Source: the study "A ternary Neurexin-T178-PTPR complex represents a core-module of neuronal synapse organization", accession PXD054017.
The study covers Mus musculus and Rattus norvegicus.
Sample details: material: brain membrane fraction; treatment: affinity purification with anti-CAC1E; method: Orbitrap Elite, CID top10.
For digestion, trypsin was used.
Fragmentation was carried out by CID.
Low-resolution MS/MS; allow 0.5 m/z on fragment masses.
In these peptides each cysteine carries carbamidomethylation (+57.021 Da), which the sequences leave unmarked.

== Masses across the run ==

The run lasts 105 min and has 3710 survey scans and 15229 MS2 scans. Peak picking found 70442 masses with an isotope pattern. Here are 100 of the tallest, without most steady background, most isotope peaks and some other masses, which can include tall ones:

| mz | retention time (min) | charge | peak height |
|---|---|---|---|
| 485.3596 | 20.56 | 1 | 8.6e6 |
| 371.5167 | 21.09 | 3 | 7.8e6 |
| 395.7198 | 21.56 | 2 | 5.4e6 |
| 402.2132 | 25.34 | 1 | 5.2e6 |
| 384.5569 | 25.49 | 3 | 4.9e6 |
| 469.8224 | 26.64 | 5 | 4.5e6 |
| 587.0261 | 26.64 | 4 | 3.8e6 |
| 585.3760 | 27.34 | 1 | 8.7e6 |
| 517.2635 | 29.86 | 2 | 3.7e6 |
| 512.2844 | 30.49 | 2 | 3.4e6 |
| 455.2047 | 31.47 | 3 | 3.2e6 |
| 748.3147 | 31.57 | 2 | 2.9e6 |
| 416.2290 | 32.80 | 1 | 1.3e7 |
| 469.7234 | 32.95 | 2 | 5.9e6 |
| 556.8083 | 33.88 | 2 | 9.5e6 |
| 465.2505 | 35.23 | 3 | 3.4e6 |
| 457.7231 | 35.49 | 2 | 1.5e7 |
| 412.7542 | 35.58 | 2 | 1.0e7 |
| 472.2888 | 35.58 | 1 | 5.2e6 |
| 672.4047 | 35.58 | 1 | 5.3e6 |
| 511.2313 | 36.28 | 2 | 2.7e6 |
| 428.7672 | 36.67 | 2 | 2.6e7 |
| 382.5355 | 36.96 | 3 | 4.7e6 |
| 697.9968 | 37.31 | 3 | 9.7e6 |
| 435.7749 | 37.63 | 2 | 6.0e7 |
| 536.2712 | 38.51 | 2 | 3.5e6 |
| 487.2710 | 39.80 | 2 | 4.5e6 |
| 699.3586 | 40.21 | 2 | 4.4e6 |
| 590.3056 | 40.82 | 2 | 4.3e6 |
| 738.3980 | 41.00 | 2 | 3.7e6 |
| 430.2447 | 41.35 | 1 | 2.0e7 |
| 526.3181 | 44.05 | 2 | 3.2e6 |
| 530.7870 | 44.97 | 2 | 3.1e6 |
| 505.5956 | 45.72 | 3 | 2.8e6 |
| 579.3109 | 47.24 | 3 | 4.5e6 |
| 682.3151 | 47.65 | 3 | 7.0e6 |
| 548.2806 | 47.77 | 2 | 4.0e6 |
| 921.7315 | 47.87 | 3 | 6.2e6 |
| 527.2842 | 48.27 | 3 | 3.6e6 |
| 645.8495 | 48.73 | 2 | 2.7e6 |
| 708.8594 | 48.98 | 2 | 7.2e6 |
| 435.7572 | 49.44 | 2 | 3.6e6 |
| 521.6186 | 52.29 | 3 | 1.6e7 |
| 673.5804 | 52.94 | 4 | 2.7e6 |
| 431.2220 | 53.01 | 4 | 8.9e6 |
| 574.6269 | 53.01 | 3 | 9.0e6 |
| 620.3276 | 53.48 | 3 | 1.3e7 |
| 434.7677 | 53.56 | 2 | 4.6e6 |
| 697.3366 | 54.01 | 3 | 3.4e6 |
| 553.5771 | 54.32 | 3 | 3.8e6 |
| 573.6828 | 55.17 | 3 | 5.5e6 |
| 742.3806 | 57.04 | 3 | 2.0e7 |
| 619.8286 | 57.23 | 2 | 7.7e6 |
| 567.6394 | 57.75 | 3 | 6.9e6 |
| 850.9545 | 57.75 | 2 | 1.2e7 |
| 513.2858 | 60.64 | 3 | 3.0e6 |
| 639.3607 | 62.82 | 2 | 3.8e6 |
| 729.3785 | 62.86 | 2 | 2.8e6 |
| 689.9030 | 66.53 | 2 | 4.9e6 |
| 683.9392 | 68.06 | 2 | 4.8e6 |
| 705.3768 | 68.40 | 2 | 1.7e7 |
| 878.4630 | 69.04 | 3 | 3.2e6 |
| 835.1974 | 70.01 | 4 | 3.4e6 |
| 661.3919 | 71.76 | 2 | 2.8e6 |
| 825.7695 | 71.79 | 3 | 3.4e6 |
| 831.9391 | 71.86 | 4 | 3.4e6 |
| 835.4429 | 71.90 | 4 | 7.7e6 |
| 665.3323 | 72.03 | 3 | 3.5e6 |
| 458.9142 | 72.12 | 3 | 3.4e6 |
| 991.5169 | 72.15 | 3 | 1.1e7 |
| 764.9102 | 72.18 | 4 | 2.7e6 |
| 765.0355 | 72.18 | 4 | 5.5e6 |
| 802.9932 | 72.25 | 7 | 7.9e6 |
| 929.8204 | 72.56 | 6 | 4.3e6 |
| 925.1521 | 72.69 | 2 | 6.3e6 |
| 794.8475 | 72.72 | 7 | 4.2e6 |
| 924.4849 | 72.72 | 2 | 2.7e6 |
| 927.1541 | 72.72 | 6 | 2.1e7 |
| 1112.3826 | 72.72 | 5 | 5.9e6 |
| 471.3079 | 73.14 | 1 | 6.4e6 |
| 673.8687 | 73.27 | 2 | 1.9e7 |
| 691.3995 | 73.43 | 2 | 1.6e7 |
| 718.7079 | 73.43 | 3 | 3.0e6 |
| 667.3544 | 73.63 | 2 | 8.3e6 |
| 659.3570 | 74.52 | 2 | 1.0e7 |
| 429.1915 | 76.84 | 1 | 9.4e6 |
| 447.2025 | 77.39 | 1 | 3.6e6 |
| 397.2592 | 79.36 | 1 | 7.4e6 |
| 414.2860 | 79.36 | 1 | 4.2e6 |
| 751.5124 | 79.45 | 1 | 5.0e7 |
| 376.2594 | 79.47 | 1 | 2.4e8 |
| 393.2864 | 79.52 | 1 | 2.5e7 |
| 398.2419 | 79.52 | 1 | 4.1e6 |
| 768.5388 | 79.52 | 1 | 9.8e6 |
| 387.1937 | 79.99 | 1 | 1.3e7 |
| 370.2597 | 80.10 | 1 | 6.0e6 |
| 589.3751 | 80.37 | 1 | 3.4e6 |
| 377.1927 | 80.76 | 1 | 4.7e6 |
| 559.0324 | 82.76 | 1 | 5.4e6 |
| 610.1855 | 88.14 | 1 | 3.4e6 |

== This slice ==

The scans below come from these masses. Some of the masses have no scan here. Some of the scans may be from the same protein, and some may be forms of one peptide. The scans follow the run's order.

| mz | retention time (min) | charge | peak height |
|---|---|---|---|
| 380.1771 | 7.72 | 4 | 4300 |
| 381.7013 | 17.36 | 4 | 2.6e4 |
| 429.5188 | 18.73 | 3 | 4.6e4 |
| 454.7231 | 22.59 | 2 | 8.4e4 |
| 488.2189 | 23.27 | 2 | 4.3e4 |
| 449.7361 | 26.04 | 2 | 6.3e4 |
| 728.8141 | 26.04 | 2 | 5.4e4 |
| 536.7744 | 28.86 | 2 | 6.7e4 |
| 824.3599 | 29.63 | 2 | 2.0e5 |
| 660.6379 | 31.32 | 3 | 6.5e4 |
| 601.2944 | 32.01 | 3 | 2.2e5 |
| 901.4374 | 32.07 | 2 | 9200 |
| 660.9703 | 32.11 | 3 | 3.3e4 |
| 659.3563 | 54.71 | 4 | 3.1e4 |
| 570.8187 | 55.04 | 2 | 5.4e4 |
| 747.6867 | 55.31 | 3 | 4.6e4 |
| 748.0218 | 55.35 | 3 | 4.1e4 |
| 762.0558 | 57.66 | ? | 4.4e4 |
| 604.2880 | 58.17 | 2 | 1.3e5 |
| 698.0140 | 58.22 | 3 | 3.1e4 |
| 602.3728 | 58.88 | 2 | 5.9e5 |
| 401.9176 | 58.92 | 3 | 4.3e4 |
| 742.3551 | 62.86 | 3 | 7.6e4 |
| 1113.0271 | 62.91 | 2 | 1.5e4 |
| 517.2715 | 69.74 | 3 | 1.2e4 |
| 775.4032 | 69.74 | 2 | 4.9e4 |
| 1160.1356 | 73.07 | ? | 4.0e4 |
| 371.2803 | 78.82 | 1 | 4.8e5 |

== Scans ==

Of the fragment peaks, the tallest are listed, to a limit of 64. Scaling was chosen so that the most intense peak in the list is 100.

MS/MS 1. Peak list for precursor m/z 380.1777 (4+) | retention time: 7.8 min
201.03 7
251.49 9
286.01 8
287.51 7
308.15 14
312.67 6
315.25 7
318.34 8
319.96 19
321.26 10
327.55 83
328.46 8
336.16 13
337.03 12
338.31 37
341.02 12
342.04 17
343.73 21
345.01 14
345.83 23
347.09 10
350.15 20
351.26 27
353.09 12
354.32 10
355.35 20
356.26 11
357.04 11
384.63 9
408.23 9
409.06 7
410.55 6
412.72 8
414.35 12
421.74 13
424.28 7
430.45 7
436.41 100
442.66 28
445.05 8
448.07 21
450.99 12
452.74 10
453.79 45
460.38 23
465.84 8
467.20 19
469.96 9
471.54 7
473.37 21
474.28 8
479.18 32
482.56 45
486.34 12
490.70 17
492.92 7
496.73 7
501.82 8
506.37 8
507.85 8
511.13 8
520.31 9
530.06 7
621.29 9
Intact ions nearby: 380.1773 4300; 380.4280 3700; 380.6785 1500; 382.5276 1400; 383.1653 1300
Best match: no peptide assigned

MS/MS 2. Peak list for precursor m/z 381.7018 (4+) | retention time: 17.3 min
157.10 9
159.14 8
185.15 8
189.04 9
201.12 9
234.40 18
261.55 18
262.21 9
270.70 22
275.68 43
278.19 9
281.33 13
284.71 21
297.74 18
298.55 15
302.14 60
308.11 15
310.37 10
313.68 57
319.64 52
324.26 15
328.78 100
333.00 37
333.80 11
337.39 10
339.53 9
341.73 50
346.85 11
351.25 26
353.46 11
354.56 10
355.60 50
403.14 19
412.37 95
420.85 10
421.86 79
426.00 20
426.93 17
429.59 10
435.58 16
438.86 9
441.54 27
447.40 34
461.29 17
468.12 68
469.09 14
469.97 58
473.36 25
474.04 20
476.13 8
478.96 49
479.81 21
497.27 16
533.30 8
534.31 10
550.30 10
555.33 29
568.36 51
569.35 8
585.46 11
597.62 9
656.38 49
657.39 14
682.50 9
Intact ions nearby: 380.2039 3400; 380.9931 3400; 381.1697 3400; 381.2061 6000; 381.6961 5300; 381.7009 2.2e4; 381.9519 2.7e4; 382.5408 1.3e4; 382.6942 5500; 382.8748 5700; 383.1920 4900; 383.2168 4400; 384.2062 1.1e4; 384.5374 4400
Best match: SPKPSANSVTSPHSK
Match confidence: near certain
Lower-ranked matches: none close
Protein: Voltage-dependent L-type calcium channel subunit beta-2 (Cacnb2, Q8CC27, Mus musculus)
Ions assigned: 555.33 = y_5, 656.38 = y_6 +T, 328.78 = y_6++, 421.86 = y_8++ +SV, 478.96 = y_9++ +N, 319.64 = y_9+++, 447.40 = y_13+++, 185.15 = b_2 +SP, 497.27 = b_5 +KPS, 568.36 = b_6 +A, 284.71 = b_6++, 341.73 = b_7++ +N, 550.30 = b_6-H2O, 157.10 = a_2 or b_3++, 569.35 = b_6 13C, 657.39 = y_6 13C

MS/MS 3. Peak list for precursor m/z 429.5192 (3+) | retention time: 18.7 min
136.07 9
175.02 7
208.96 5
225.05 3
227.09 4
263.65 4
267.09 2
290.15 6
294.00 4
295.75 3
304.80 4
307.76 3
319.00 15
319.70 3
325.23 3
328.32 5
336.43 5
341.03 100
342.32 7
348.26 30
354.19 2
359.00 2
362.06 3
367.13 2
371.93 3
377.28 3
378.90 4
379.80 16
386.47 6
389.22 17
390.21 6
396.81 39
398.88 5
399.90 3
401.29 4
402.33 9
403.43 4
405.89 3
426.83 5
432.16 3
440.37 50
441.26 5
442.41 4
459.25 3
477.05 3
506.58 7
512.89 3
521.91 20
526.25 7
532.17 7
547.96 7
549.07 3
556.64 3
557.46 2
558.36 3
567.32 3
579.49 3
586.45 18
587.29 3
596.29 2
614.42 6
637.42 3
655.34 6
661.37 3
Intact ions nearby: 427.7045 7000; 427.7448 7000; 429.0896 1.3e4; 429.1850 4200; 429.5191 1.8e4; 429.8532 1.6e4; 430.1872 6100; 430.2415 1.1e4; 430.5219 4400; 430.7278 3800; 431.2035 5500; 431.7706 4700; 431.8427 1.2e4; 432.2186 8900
Best match: EDYSHEHVDR
Match confidence: near certain
Lower-ranked matches: none close
Protein: Voltage-dependent L-type calcium channel subunit beta-2 (Cacnb2, Q8CC27, Mus musculus)
Ions assigned: 175.02 = y_1 +R, 290.15 = y_2 +D, 389.22 = y_3 +V, 526.25 = y_4 +H, 655.34 = y_5 +E, 396.81 = y_6++ +H, 440.37 = y_7++ +S, 521.91 = y_8++ +Y, 348.26 = y_8+++, 227.09 = b_2-H2O, 136.07 = immonium Y

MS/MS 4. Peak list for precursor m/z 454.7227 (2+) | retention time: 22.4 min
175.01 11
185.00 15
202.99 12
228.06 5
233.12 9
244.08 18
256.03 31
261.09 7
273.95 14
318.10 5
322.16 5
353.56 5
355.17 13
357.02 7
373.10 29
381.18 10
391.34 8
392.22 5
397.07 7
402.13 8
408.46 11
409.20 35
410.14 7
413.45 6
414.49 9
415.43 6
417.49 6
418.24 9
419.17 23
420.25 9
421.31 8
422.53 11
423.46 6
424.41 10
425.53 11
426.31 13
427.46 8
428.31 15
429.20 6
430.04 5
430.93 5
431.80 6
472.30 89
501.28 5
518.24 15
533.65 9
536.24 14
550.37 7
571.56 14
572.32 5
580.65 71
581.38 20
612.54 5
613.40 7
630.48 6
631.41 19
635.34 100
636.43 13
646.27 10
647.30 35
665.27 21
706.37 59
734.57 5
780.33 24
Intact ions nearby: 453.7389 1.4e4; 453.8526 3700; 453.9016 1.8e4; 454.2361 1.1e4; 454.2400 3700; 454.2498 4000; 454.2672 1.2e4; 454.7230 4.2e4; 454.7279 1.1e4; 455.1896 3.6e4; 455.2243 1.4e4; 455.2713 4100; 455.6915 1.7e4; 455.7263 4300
Best match: DSAYVEPK
Match confidence: near certain
Lower-ranked matches: none close
Protein: Voltage-dependent L-type calcium channel subunit beta-2 (Cacnb2, Q8CC27, Mus musculus)
Ions assigned: 244.08 = y_2 +PK, 373.10 = y_3 +E, 472.30 = y_4 +V, 635.34 = y_5 +Y, 706.37 = y_6 +A, 202.99 = b_2 +DS, 273.95 = b_3 +A, 536.24 = b_5 +YV, 665.27 = b_6 +E, 355.17 = y_3-H2O, 185.00 = b_2-H2O, 256.03 = b_3-H2O, 419.17 = b_4-H2O, 518.24 = b_5-H2O, 647.30 = b_6-H2O, 175.01 = a_2, 420.25 = b_4-H2O 13C, 636.43 = y_5 13C

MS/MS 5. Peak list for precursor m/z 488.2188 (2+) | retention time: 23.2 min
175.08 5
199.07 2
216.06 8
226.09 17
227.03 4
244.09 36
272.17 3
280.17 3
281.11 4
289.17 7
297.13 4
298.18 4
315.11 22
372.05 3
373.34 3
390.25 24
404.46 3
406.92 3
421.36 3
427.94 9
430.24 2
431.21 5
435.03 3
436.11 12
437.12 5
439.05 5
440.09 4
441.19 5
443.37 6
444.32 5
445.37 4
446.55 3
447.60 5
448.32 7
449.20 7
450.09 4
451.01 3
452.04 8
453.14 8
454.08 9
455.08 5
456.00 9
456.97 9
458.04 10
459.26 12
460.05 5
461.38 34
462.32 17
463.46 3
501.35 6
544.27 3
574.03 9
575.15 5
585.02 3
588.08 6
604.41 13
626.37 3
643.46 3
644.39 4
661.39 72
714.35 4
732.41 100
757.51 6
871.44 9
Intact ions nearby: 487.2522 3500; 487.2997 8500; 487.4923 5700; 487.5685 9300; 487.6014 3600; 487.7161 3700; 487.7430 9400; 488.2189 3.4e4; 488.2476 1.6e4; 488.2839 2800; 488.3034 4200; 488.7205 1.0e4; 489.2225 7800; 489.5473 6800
Best match: NEAGEWNR
Match confidence: near certain
Lower-ranked matches: none close
Protein: Voltage-dependent L-type calcium channel subunit beta-2 (Cacnb2, Q8CC27, Mus musculus)
Ions assigned: 175.08 = y_1 +R, 289.17 = y_2 +N, 604.41 = y_4 +EW, 661.39 = y_5 +G, 732.41 = y_6 +A, 244.09 = b_2 +NE, 315.11 = b_3 +A, 501.35 = b_5 +GE, 272.17 = y_2-NH3, 644.39 = y_5-NH3, 714.35 = y_6-H2O, 226.09 = b_2-H2O, 297.13 = b_3-H2O, 298.18 = b_3-NH3, 216.06 = a_2

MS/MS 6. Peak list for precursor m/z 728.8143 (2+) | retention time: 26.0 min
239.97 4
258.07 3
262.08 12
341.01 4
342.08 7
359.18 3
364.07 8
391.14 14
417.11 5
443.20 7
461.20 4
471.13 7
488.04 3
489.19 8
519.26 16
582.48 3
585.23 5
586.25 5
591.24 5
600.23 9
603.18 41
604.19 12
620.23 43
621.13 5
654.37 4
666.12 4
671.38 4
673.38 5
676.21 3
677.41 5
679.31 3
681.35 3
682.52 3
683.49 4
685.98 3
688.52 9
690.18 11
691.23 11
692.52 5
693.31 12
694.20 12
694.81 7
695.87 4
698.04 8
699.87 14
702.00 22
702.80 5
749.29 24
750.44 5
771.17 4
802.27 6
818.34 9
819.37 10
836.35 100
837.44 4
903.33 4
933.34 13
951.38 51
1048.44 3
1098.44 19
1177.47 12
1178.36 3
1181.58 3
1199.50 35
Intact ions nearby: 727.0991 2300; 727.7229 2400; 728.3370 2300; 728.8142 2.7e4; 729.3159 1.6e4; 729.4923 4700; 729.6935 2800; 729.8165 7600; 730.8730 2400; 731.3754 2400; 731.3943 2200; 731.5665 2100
Best match: QETFDSETQESR
Match confidence: near certain
Lower-ranked matches: none close
Protein: Voltage-dependent L-type calcium channel subunit beta-2 (Cacnb2, Q8CC27, Mus musculus)
Ions assigned: 262.08 = y_2 +SR, 391.14 = y_3 +E, 519.26 = y_4 +Q, 620.23 = y_5 +T, 749.29 = y_6 +E, 836.35 = y_7 +S, 951.38 = y_8 +D, 1098.44 = y_9 +F, 1199.50 = y_10 +T, 600.23 = y_10++, 258.07 = b_2 +QE, 359.18 = b_3 +T, 818.34 = y_7-H2O, 933.34 = y_8-H2O, 1181.58 = y_10-H2O, 342.08 = b_3-NH3, 489.19 = b_4-NH3, 603.18 = b_5-H2O, 690.18 = b_6-H2O, 1048.44 = b_9-H2O, 1177.47 = b_10-H2O, 819.37 = y_7-NH3 or b_7-H2O, 750.44 = y_6 13C

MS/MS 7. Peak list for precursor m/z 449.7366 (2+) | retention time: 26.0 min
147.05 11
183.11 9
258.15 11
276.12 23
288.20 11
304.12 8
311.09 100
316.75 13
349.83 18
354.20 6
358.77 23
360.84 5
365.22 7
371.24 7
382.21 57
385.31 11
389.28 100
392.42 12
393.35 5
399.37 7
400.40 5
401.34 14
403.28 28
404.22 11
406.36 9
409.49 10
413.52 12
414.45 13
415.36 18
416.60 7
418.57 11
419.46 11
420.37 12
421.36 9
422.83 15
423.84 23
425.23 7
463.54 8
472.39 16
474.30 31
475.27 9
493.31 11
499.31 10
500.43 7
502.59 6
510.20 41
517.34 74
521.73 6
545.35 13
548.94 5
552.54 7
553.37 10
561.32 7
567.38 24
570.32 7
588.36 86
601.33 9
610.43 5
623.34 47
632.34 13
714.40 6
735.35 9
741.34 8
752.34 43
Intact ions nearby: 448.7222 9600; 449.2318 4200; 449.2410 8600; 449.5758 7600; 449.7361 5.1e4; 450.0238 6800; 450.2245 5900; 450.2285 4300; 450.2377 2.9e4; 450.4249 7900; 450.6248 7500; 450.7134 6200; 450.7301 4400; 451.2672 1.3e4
Best match: [Gln->pyro-Glu]-QAQAQLEK
Match confidence: near certain
Lower-ranked matches: none close
Protein: Voltage-dependent L-type calcium channel subunit beta-2 (Cacnb2, Q8CC27, Mus musculus)
Ions assigned: 147.05 = y_1 +K, 276.12 = y_2 +E, 389.28 = y_3 +L, 517.34 = y_4 +Q, 588.36 = y_5 +A, 358.77 = y_6++ +Q, 183.11 = b_2 +[Gln->pyro-Glu]-QA, 311.09 = b_3 +Q, 382.21 = b_4 +A, 510.20 = b_5 +Q, 623.34 = b_6 +L, 752.34 = b_7 +E, 258.15 = y_2-H2O, 371.24 = y_3-H2O, 499.31 = y_4-H2O, 570.32 = y_5-H2O, 365.22 = b_4-NH3, 493.31 = b_5-NH3, 735.35 = b_7-NH3, 354.20 = a_4

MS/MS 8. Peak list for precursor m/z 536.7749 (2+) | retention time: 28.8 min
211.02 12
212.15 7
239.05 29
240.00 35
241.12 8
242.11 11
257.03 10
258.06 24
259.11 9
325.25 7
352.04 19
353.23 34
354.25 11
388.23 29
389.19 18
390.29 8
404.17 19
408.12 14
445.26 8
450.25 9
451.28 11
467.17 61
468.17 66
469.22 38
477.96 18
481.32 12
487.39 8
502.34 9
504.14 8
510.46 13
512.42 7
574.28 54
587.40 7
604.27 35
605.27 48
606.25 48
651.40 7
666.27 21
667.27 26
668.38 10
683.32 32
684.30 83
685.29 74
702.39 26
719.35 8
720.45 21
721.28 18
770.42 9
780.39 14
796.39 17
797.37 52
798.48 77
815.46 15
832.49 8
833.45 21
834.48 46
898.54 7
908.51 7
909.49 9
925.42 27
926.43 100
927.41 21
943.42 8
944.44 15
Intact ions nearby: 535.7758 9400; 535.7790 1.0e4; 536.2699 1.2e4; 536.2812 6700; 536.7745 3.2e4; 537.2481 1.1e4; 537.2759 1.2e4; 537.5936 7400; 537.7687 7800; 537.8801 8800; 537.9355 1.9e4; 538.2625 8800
Best match: QENPQSNKK
Match confidence: very likely
Lower-ranked matches: none close
Protein: Hematopoietically-expressed homeobox protein Hhex (Hhex, P43120, Mus musculus)
Ions assigned: 604.27 = y_5, 815.46 = y_7 +NP, 944.44 = y_8 +E, 258.06 = b_2 +QE, 684.30 = b_6, 798.48 = b_7 +N, 926.43 = b_8 +K, 587.40 = y_5-NH3, 451.28 = b_4-H2O, 666.27 = b_6-H2O, 667.27 = b_6-NH3, 780.39 = b_7-H2O, 908.51 = b_8-H2O, 909.49 = b_8-NH3, 898.54 = a_8, 668.38 = b_6-NH3 13C

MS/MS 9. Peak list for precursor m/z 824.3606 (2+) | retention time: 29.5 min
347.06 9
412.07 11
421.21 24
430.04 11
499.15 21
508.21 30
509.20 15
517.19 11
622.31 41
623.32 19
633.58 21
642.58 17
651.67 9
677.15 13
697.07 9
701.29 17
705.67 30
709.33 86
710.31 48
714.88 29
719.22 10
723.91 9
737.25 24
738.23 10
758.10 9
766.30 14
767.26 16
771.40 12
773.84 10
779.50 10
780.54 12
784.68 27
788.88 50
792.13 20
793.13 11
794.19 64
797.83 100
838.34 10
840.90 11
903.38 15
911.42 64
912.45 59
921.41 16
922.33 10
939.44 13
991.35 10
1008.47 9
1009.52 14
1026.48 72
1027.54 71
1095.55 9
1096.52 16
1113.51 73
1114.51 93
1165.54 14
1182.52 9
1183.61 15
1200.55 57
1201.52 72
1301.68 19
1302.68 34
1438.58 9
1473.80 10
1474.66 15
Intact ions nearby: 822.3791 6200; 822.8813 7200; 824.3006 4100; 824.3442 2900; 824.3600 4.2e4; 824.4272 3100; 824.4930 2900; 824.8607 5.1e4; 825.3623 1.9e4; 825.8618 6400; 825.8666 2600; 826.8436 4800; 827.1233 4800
Best match: SDGSTSSDTTSNSFVR
Match confidence: near certain
Lower-ranked matches: none close
Protein: Voltage-dependent L-type calcium channel subunit beta-2 (Cacnb2, Q8CC27, Mus musculus) (or a close relative)
Ions assigned: 421.21 = y_3 +FVR, 508.21 = y_4 +S, 622.31 = y_5 +N, 709.33 = y_6 +S, 911.42 = y_8 +TT, 1026.48 = y_9 +D, 1113.51 = y_10 +S, 1200.55 = y_11 +S, 1301.68 = y_12 +T, 347.06 = b_4, 737.25 = b_8, 838.34 = b_9 +T, 939.44 = b_10 +T, 1096.52 = y_10-NH3, 1182.52 = y_11-H2O, 517.19 = b_6-H2O, 719.22 = b_8-H2O, 921.41 = b_10-H2O, 1008.47 = y_9-H2O or b_11-H2O, 623.32 = y_5 13C, 710.31 = y_6 13C, 738.23 = b_8 13C, 922.33 = b_10-H2O 13C

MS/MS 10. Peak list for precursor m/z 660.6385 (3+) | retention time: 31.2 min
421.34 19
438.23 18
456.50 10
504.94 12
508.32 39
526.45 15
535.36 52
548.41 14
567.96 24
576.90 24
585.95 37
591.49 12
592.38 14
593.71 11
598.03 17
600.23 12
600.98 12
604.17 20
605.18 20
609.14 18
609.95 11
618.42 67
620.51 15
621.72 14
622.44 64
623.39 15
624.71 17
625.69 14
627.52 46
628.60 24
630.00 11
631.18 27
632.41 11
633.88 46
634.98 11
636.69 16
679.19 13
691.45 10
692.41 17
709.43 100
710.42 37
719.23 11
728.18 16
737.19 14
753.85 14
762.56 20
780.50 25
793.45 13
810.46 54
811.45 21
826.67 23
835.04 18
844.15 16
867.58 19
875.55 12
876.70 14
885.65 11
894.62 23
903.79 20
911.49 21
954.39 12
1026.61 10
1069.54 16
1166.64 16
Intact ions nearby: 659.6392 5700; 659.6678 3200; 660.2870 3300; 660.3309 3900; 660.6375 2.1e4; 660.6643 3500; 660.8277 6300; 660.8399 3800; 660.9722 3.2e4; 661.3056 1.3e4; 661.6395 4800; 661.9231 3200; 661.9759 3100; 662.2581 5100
Compared with scan 9, the neutral mass is about 332.19 Da heavier. The peaks in common include that scan's y_3, y_4, y_5, y_6, y_8 and y_9. Shifted by that mass: scan 9's b_8 to 1069.54 (b_11 here).
Best match: FKGSDGSTSSDTTSNSFVR
Match confidence: near certain
Lower-ranked matches: none close
Protein: Voltage-dependent L-type calcium channel subunit beta-2 (Cacnb2, Q8CC27, Mus musculus)
Ions assigned: 421.34 = y_3 +FVR, 508.32 = y_4 +S, 622.44 = y_5 +N, 709.43 = y_6 +S, 810.46 = y_7 +T, 911.49 = y_8 +T, 456.50 = y_8++, 1026.61 = y_9 +D, 600.98 = y_11++ +SS, 592.38 = b_6, 1069.54 = b_11, 585.95 = b_12++ +T, 691.45 = y_6-H2O, 692.41 = y_6-NH3, 793.45 = y_7-NH3, 526.45 = b_11-H2O++, 627.52 = b_13-H2O++, 535.36 = b_5 or b_11++, 780.50 = b_8 or b_16++, 623.39 = y_5 13C, 710.42 = y_6 13C, 811.45 = y_7 13C

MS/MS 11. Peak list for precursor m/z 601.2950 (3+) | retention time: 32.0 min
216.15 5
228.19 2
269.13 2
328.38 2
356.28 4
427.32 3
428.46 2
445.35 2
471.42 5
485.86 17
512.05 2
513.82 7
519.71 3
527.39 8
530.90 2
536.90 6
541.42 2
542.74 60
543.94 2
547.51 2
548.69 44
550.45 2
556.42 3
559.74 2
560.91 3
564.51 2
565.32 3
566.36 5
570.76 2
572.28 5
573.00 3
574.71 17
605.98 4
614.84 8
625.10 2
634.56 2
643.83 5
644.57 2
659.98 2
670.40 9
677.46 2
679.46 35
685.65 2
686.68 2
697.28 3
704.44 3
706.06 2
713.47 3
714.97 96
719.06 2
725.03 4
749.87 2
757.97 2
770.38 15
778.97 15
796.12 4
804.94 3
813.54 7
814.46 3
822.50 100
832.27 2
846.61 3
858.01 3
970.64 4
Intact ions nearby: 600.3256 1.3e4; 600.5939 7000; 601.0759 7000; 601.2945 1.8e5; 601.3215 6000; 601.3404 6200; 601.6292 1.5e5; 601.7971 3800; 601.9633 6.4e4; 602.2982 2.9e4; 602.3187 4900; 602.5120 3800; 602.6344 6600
Best match: SASQAEEEPCLEPVKK
Match confidence: near certain
Lower-ranked matches: none close
Protein: Voltage-dependent L-type calcium channel subunit beta-2 (Cacnb2, Q8CC27, Mus musculus)
Ions assigned: 471.42 = y_4, 713.47 = y_6 +LE, 970.64 = y_8 +PC, 485.86 = y_8++, 550.45 = y_9++ +E, 614.84 = y_10++ +E, 679.46 = y_11++ +E, 778.97 = y_13++ +QA, 822.50 = y_14++ +S, 548.69 = y_14+++, 858.01 = y_15++ +A, 445.35 = b_5, 670.40 = y_11-H2O++, 427.32 = b_5-H2O, 714.97 = y_12++ or b_13++

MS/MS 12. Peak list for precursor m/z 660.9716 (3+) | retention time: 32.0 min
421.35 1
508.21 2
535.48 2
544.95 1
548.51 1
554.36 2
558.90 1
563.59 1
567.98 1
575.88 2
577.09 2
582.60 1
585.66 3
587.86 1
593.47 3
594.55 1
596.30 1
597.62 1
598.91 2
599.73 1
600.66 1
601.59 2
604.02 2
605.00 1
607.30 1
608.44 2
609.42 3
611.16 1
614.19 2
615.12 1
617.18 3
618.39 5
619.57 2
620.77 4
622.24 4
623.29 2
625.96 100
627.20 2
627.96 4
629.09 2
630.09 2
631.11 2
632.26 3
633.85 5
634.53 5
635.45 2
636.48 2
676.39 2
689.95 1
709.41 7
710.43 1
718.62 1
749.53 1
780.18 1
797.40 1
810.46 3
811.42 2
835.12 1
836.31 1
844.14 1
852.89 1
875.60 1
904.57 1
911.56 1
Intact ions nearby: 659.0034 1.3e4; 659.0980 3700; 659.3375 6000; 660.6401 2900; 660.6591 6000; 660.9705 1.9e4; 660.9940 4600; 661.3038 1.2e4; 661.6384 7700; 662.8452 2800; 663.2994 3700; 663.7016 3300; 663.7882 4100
Best match: FKGSDGSTSSDTTSNSFVR isolated at M+1
Match confidence: very likely
Lower-ranked matches: none close
Protein: Voltage-dependent L-type calcium channel subunit beta-2 (Cacnb2, Q8CC27, Mus musculus)
Ions assigned: 622.24 = y_5, 709.41 = y_6 +S, 810.46 = y_7 +T, 623.29 = y_5 13C, 710.43 = y_6 13C, 811.42 = y_7 13C

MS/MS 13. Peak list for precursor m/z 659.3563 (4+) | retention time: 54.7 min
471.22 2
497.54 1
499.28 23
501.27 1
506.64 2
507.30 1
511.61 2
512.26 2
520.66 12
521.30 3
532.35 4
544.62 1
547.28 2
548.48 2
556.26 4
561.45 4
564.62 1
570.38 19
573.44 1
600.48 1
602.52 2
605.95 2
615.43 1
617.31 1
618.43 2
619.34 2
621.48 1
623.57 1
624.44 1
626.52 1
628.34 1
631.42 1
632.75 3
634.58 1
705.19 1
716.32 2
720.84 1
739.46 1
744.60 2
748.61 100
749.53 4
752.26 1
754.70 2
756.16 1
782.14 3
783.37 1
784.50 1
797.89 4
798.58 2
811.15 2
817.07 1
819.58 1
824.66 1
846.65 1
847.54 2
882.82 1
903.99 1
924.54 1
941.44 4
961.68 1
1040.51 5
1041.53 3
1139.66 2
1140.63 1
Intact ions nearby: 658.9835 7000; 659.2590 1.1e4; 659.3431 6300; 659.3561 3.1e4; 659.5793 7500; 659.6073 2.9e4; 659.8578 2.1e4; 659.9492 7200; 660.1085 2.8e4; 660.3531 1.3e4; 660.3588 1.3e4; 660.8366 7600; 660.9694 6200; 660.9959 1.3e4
Best match: TEHTPPYDVVPSM[Oxidation]RPVVLVGPSLK
Match confidence: very likely
Lower-ranked matches: none close
Protein: Voltage-dependent L-type calcium channel subunit beta-2 (Cacnb2, Q8CC27, Mus musculus)
Ions assigned: 748.61 = y_14++, 499.28 = y_14+++, 797.89 = y_15++ +V, 941.44 = b_8, 471.22 = b_8++, 1040.51 = b_9 +V, 520.66 = b_9++, 570.38 = b_10++ +V, 1041.53 = b_9 13C

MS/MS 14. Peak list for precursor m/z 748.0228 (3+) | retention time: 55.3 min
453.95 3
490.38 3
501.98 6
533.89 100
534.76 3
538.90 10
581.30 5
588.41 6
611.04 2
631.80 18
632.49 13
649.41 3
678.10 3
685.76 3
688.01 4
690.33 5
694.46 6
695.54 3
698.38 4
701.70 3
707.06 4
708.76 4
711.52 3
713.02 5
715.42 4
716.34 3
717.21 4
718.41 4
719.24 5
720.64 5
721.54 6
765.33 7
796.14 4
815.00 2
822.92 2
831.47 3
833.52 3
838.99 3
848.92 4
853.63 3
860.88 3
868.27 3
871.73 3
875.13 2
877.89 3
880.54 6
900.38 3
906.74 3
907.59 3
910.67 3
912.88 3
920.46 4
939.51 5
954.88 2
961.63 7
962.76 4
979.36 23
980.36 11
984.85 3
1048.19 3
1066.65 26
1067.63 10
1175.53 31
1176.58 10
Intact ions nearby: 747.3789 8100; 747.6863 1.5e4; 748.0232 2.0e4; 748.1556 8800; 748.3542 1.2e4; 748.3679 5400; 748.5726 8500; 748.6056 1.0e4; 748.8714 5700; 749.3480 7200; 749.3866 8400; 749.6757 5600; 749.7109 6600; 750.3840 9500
Best match: YSAAQEDDVPVPGM[Oxidation]AISFEAK isolated at M+1
Match confidence: likely
Lower-ranked matches: YSAAQEDDVPVP[Oxidation]GMAISFEAK isolated at M+1 - long shot
Protein: Voltage-dependent L-type calcium channel subunit beta-2 (Cacnb2, Q8CC27, Mus musculus)
Ions assigned (best match): 581.30 = y_5, 694.46 = y_6 +I, 1066.65 = y_10, 533.89 = y_10++, 631.80 = y_12++ +PV, 979.36 = b_9, 538.90 = b_10++ +P, 1175.53 = b_11 +V, 695.54 = y_6 13C, 980.36 = b_9 13C, 1067.63 = y_10 13C, 1176.58 = b_11 13C

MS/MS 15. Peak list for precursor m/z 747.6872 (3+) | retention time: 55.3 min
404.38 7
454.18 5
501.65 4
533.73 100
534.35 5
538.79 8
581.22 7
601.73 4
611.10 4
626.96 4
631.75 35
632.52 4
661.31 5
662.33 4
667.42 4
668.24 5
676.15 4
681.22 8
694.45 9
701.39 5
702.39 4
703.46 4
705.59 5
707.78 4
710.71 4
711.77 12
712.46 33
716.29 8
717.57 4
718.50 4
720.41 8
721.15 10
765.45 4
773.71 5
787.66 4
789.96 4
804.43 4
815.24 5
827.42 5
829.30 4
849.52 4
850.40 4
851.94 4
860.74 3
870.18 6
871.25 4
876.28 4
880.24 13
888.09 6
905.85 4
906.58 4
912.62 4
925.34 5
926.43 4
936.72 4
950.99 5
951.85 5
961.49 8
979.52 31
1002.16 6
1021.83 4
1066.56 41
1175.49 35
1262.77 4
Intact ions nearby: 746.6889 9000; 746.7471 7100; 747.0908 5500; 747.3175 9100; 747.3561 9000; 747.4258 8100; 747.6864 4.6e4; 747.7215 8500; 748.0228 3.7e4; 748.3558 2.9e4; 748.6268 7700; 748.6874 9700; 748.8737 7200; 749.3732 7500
Best match: YSAAQEDDVPVPGM[Oxidation]AISFEAK
Match confidence: very likely
Lower-ranked matches: none close
Protein: Voltage-dependent L-type calcium channel subunit beta-2 (Cacnb2, Q8CC27, Mus musculus)
Ions assigned: 581.22 = y_5, 694.45 = y_6 +I, 1066.56 = y_10, 533.73 = y_10++, 1262.77 = y_12 +PV, 631.75 = y_12++, 880.24 = b_8, 979.52 = b_9 +V, 538.79 = b_10++ +P, 1175.49 = b_11 +V

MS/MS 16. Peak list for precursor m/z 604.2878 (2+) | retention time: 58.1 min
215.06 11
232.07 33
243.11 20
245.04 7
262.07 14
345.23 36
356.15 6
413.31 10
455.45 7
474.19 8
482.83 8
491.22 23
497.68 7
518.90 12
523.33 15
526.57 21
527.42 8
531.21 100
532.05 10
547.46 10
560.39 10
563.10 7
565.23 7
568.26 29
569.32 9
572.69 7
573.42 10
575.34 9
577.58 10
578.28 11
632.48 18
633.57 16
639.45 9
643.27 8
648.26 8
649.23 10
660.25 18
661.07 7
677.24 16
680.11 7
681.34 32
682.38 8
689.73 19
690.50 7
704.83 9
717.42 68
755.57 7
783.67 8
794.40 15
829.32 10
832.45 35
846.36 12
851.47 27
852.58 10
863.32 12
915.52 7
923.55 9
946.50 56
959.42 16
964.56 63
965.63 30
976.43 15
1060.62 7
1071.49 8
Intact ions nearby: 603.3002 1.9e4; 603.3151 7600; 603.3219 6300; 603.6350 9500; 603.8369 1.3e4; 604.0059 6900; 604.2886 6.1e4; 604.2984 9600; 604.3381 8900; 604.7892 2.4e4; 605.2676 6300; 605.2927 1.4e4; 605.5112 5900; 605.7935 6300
Best match: FNNDWWIGR
Match confidence: near certain
Lower-ranked matches: none close
Protein: Voltage-dependent L-type calcium channel subunit beta-2 (Cacnb2, Q8CC27, Mus musculus)
Ions assigned: 232.07 = y_2 +GR, 345.23 = y_3 +I, 531.21 = y_4 +W, 717.42 = y_5 +W, 832.45 = y_6 +D, 946.50 = y_7 +N, 1060.62 = y_8 +N, 262.07 = b_2 +FN, 491.22 = b_4 +ND, 677.24 = b_5 +W, 863.32 = b_6 +W, 976.43 = b_7 +I, 215.06 = y_2-NH3, 245.04 = b_2-NH3, 474.19 = b_4-NH3, 660.25 = b_5-NH3, 846.36 = b_6-NH3, 959.42 = b_7-NH3, 649.23 = a_5, 532.05 = y_4 13C, 661.07 = b_5-NH3 13C

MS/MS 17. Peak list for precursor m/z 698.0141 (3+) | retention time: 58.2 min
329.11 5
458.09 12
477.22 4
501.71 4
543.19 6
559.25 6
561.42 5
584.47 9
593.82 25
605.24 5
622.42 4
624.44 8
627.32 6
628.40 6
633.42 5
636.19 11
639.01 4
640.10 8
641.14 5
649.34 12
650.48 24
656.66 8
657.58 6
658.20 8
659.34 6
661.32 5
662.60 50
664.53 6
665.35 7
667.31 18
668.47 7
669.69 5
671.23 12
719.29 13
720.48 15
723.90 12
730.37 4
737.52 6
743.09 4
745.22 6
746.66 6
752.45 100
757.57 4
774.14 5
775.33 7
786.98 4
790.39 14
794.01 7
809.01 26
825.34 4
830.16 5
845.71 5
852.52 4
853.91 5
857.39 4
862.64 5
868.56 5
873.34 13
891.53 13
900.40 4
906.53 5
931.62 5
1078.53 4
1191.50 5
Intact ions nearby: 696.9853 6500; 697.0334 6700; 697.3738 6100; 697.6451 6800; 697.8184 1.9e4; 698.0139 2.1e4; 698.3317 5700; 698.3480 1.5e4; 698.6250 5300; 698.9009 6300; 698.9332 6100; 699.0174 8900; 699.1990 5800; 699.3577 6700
Best match: EGCEIGFIPSPVKLENM[Oxidation]R
Match confidence: very likely
Lower-ranked matches: none close
Protein: Voltage-dependent L-type calcium channel subunit beta-2 (Cacnb2, Q8CC27, Mus musculus)
Ions assigned: 593.82 = y_10++, 650.48 = y_11++ +I, 723.90 = y_12++ +F, 752.45 = y_13++ +G, 809.01 = y_14++ +I, 873.34 = y_15++ +E, 636.19 = y_16+++ +C, 906.53 = b_8, 661.32 = y_5-NH3, 329.11 = b_3-H2O, 458.09 = b_4-H2O, 775.33 = b_7-H2O, 649.34 = y_17-H2O+++ or y_17-NH3+++

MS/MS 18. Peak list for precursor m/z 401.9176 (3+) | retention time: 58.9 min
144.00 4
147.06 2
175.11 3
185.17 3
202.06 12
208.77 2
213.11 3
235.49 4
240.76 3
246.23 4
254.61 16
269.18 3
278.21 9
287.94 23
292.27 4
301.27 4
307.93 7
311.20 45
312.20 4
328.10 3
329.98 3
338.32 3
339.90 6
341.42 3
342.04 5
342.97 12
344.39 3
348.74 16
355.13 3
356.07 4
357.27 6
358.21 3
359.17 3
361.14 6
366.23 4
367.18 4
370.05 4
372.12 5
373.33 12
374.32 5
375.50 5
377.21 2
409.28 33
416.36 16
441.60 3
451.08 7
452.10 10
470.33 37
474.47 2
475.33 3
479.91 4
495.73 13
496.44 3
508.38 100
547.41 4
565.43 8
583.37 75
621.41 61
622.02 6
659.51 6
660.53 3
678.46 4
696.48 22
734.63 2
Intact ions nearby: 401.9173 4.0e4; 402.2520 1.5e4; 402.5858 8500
Best match: TSLAPIIVYVK
Match confidence: near certain
Lower-ranked matches: none close
Protein: Voltage-dependent L-type calcium channel subunit beta-2 (Cacnb2, Q8CC27, Mus musculus)
Ions assigned: 147.06 = y_1 +K, 246.23 = y_2 +V, 409.28 = y_3 +Y, 508.38 = y_4 +V, 254.61 = y_4++, 621.41 = y_5 +I, 311.20 = y_5++, 416.36 = y_7++ +PI, 452.10 = y_8++ +A, 373.33 = b_4, 470.33 = b_5 +P, 583.37 = b_6 +I, 696.48 = b_7 +I, 348.74 = b_7++, 565.43 = b_6-H2O

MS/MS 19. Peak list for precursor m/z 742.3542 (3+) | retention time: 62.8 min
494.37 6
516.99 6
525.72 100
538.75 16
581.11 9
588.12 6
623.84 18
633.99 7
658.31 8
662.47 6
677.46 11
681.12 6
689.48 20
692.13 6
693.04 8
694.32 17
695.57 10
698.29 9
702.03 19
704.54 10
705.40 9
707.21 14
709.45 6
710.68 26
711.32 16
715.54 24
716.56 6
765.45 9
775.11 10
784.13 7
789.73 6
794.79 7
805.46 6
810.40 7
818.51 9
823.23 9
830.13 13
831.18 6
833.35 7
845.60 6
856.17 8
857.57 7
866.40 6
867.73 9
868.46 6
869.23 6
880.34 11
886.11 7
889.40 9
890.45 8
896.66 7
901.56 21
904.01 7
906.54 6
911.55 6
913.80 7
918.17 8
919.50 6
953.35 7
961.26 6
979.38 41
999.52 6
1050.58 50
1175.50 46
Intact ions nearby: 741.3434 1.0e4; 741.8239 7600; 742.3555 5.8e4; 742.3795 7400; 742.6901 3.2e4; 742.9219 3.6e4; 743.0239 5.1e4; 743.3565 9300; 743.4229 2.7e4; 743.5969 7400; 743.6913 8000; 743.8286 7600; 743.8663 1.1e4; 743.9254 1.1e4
Against scan 15, this peptide measures about 16.00 Da lighter. The peaks in common include that scan's b_8, b_9, b_10++, b_11 and y_6. Shifted by that mass, divided by the ion's charge: that scan's y_10 to 1050.58, y_10++ to 525.72, y_12++ to 623.84.
Best match: YSAAQEDDVPVPGMAISFEAK
Match confidence: very likely
Lower-ranked matches: none close
Protein: Voltage-dependent L-type calcium channel subunit beta-2 (Cacnb2, Q8CC27, Mus musculus)
Ions assigned: 494.37 = y_4, 694.32 = y_6 +IS, 765.45 = y_7 +A, 1050.58 = y_10 +PGM, 525.72 = y_10++, 623.84 = y_12++ +PV, 880.34 = b_8, 979.38 = b_9 +V, 538.75 = b_10++ +P, 1175.50 = b_11 +V, 866.40 = b_17++

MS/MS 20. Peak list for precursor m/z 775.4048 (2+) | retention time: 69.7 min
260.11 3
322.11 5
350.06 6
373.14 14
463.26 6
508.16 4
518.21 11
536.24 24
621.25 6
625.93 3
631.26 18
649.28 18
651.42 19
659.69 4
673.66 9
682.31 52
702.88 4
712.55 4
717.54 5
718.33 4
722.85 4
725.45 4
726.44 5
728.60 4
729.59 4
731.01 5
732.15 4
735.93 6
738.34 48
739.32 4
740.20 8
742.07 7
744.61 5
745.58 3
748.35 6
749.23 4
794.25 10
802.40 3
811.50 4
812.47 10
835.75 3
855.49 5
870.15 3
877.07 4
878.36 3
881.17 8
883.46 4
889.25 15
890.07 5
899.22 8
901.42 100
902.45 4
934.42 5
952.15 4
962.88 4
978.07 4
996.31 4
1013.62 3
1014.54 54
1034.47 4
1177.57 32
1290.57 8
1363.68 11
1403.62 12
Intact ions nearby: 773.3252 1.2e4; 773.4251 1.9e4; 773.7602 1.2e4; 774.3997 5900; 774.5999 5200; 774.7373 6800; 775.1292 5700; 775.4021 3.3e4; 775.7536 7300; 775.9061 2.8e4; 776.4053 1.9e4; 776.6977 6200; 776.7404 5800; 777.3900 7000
Best match: SVWYIYSDYIIK
Match confidence: near certain
Lower-ranked matches: none close
Protein: Isoform 2 of SH3 and multiple ankyrin repeat domains protein 1 (Shank1, Q9WV48-2, Rattus norvegicus)
Ions assigned: 260.11 = y_2 +IK, 651.42 = y_5 +DYI, 738.34 = y_6 +S, 901.42 = y_7 +Y, 1014.54 = y_8 +I, 1177.57 = y_9 +Y, 1363.68 = y_10 +W, 682.31 = y_10++, 373.14 = b_3 +SVW, 649.28 = b_5 +YI, 812.47 = b_6 +Y, 1290.57 = b_10, 1403.62 = b_11 +I, 883.46 = y_7-H2O, 518.21 = b_4-H2O, 631.26 = b_5-H2O, 794.25 = b_6-H2O, 996.31 = b_8-H2O, 621.25 = a_5, 536.24 = b_4 or y_4, 739.32 = y_6 13C, 902.45 = y_7 13C

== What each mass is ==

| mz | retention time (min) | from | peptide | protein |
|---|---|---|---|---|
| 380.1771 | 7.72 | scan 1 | not assigned | - |
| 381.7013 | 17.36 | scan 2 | SPKPSANSVTSPHSK | Cacnb2 |
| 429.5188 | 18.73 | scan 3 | EDYSHEHVDR | Cacnb2 |
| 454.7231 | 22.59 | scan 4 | DSAYVEPK | Cacnb2 |
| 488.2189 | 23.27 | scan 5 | NEAGEWNR | Cacnb2 |
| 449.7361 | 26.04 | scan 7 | [Gln->pyro-Glu]-QAQAQLEK | Cacnb2 |
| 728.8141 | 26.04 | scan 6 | QETFDSETQESR | Cacnb2 |
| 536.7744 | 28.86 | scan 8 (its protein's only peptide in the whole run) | QENPQSNKK | Hhex (rests on one peptide) |
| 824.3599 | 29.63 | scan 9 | SDGSTSSDTTSNSFVR | Cacnb2 (or a close relative) |
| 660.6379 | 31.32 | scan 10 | FKGSDGSTSSDTTSNSFVR | Cacnb2 |
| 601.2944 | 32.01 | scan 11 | SASQAEEEPCLEPVKK | Cacnb2 |
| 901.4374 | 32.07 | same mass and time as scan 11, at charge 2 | SASQAEEEPCLEPVKK | Cacnb2 |
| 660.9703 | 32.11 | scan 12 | FKGSDGSTSSDTTSNSFVR isolated at M+1 | Cacnb2 |
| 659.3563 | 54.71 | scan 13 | TEHTPPYDVVPSM[Oxidation]RPVVLVGPSLK | Cacnb2 |
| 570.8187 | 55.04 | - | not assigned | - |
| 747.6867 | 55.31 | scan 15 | YSAAQEDDVPVPGM[Oxidation]AISFEAK | Cacnb2 |
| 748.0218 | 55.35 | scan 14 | YSAAQEDDVPVPGM[Oxidation]AISFEAK isolated at M+1 (site uncertain) | Cacnb2 |
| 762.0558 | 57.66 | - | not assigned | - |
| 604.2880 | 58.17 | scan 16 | FNNDWWIGR | Cacnb2 |
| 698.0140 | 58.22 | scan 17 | EGCEIGFIPSPVKLENM[Oxidation]R | Cacnb2 |
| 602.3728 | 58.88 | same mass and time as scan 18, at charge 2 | TSLAPIIVYVK | Cacnb2 |
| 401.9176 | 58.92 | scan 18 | TSLAPIIVYVK | Cacnb2 |
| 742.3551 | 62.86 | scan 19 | YSAAQEDDVPVPGMAISFEAK | Cacnb2 |
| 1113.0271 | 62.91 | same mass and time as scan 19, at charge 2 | YSAAQEDDVPVPGMAISFEAK | Cacnb2 |
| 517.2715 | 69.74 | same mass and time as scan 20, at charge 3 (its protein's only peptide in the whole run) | SVWYIYSDYIIK | Shank1 (rests on one peptide) |
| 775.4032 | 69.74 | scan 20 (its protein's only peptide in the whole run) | SVWYIYSDYIIK | Shank1 (rests on one peptide) |
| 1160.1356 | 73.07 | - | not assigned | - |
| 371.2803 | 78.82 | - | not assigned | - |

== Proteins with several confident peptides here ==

- Scans 2, 3, 4, 5, 6, 7, 9, 10, 11, 12, 13, 14, 15, 16, 17, 18 and 19: 14 peptides of Voltage-dependent L-type calcium channel subunit beta-2 (Cacnb2, Q8CC27, Mus musculus). These scans cover residues 48-66, 98-105, 121-141, 150-158, 162-179, 241-255, 265-288, 383-393, 508-523, 547-576 and 642-649 of its 655 residues. 1 of the peptides could also come from a close relative.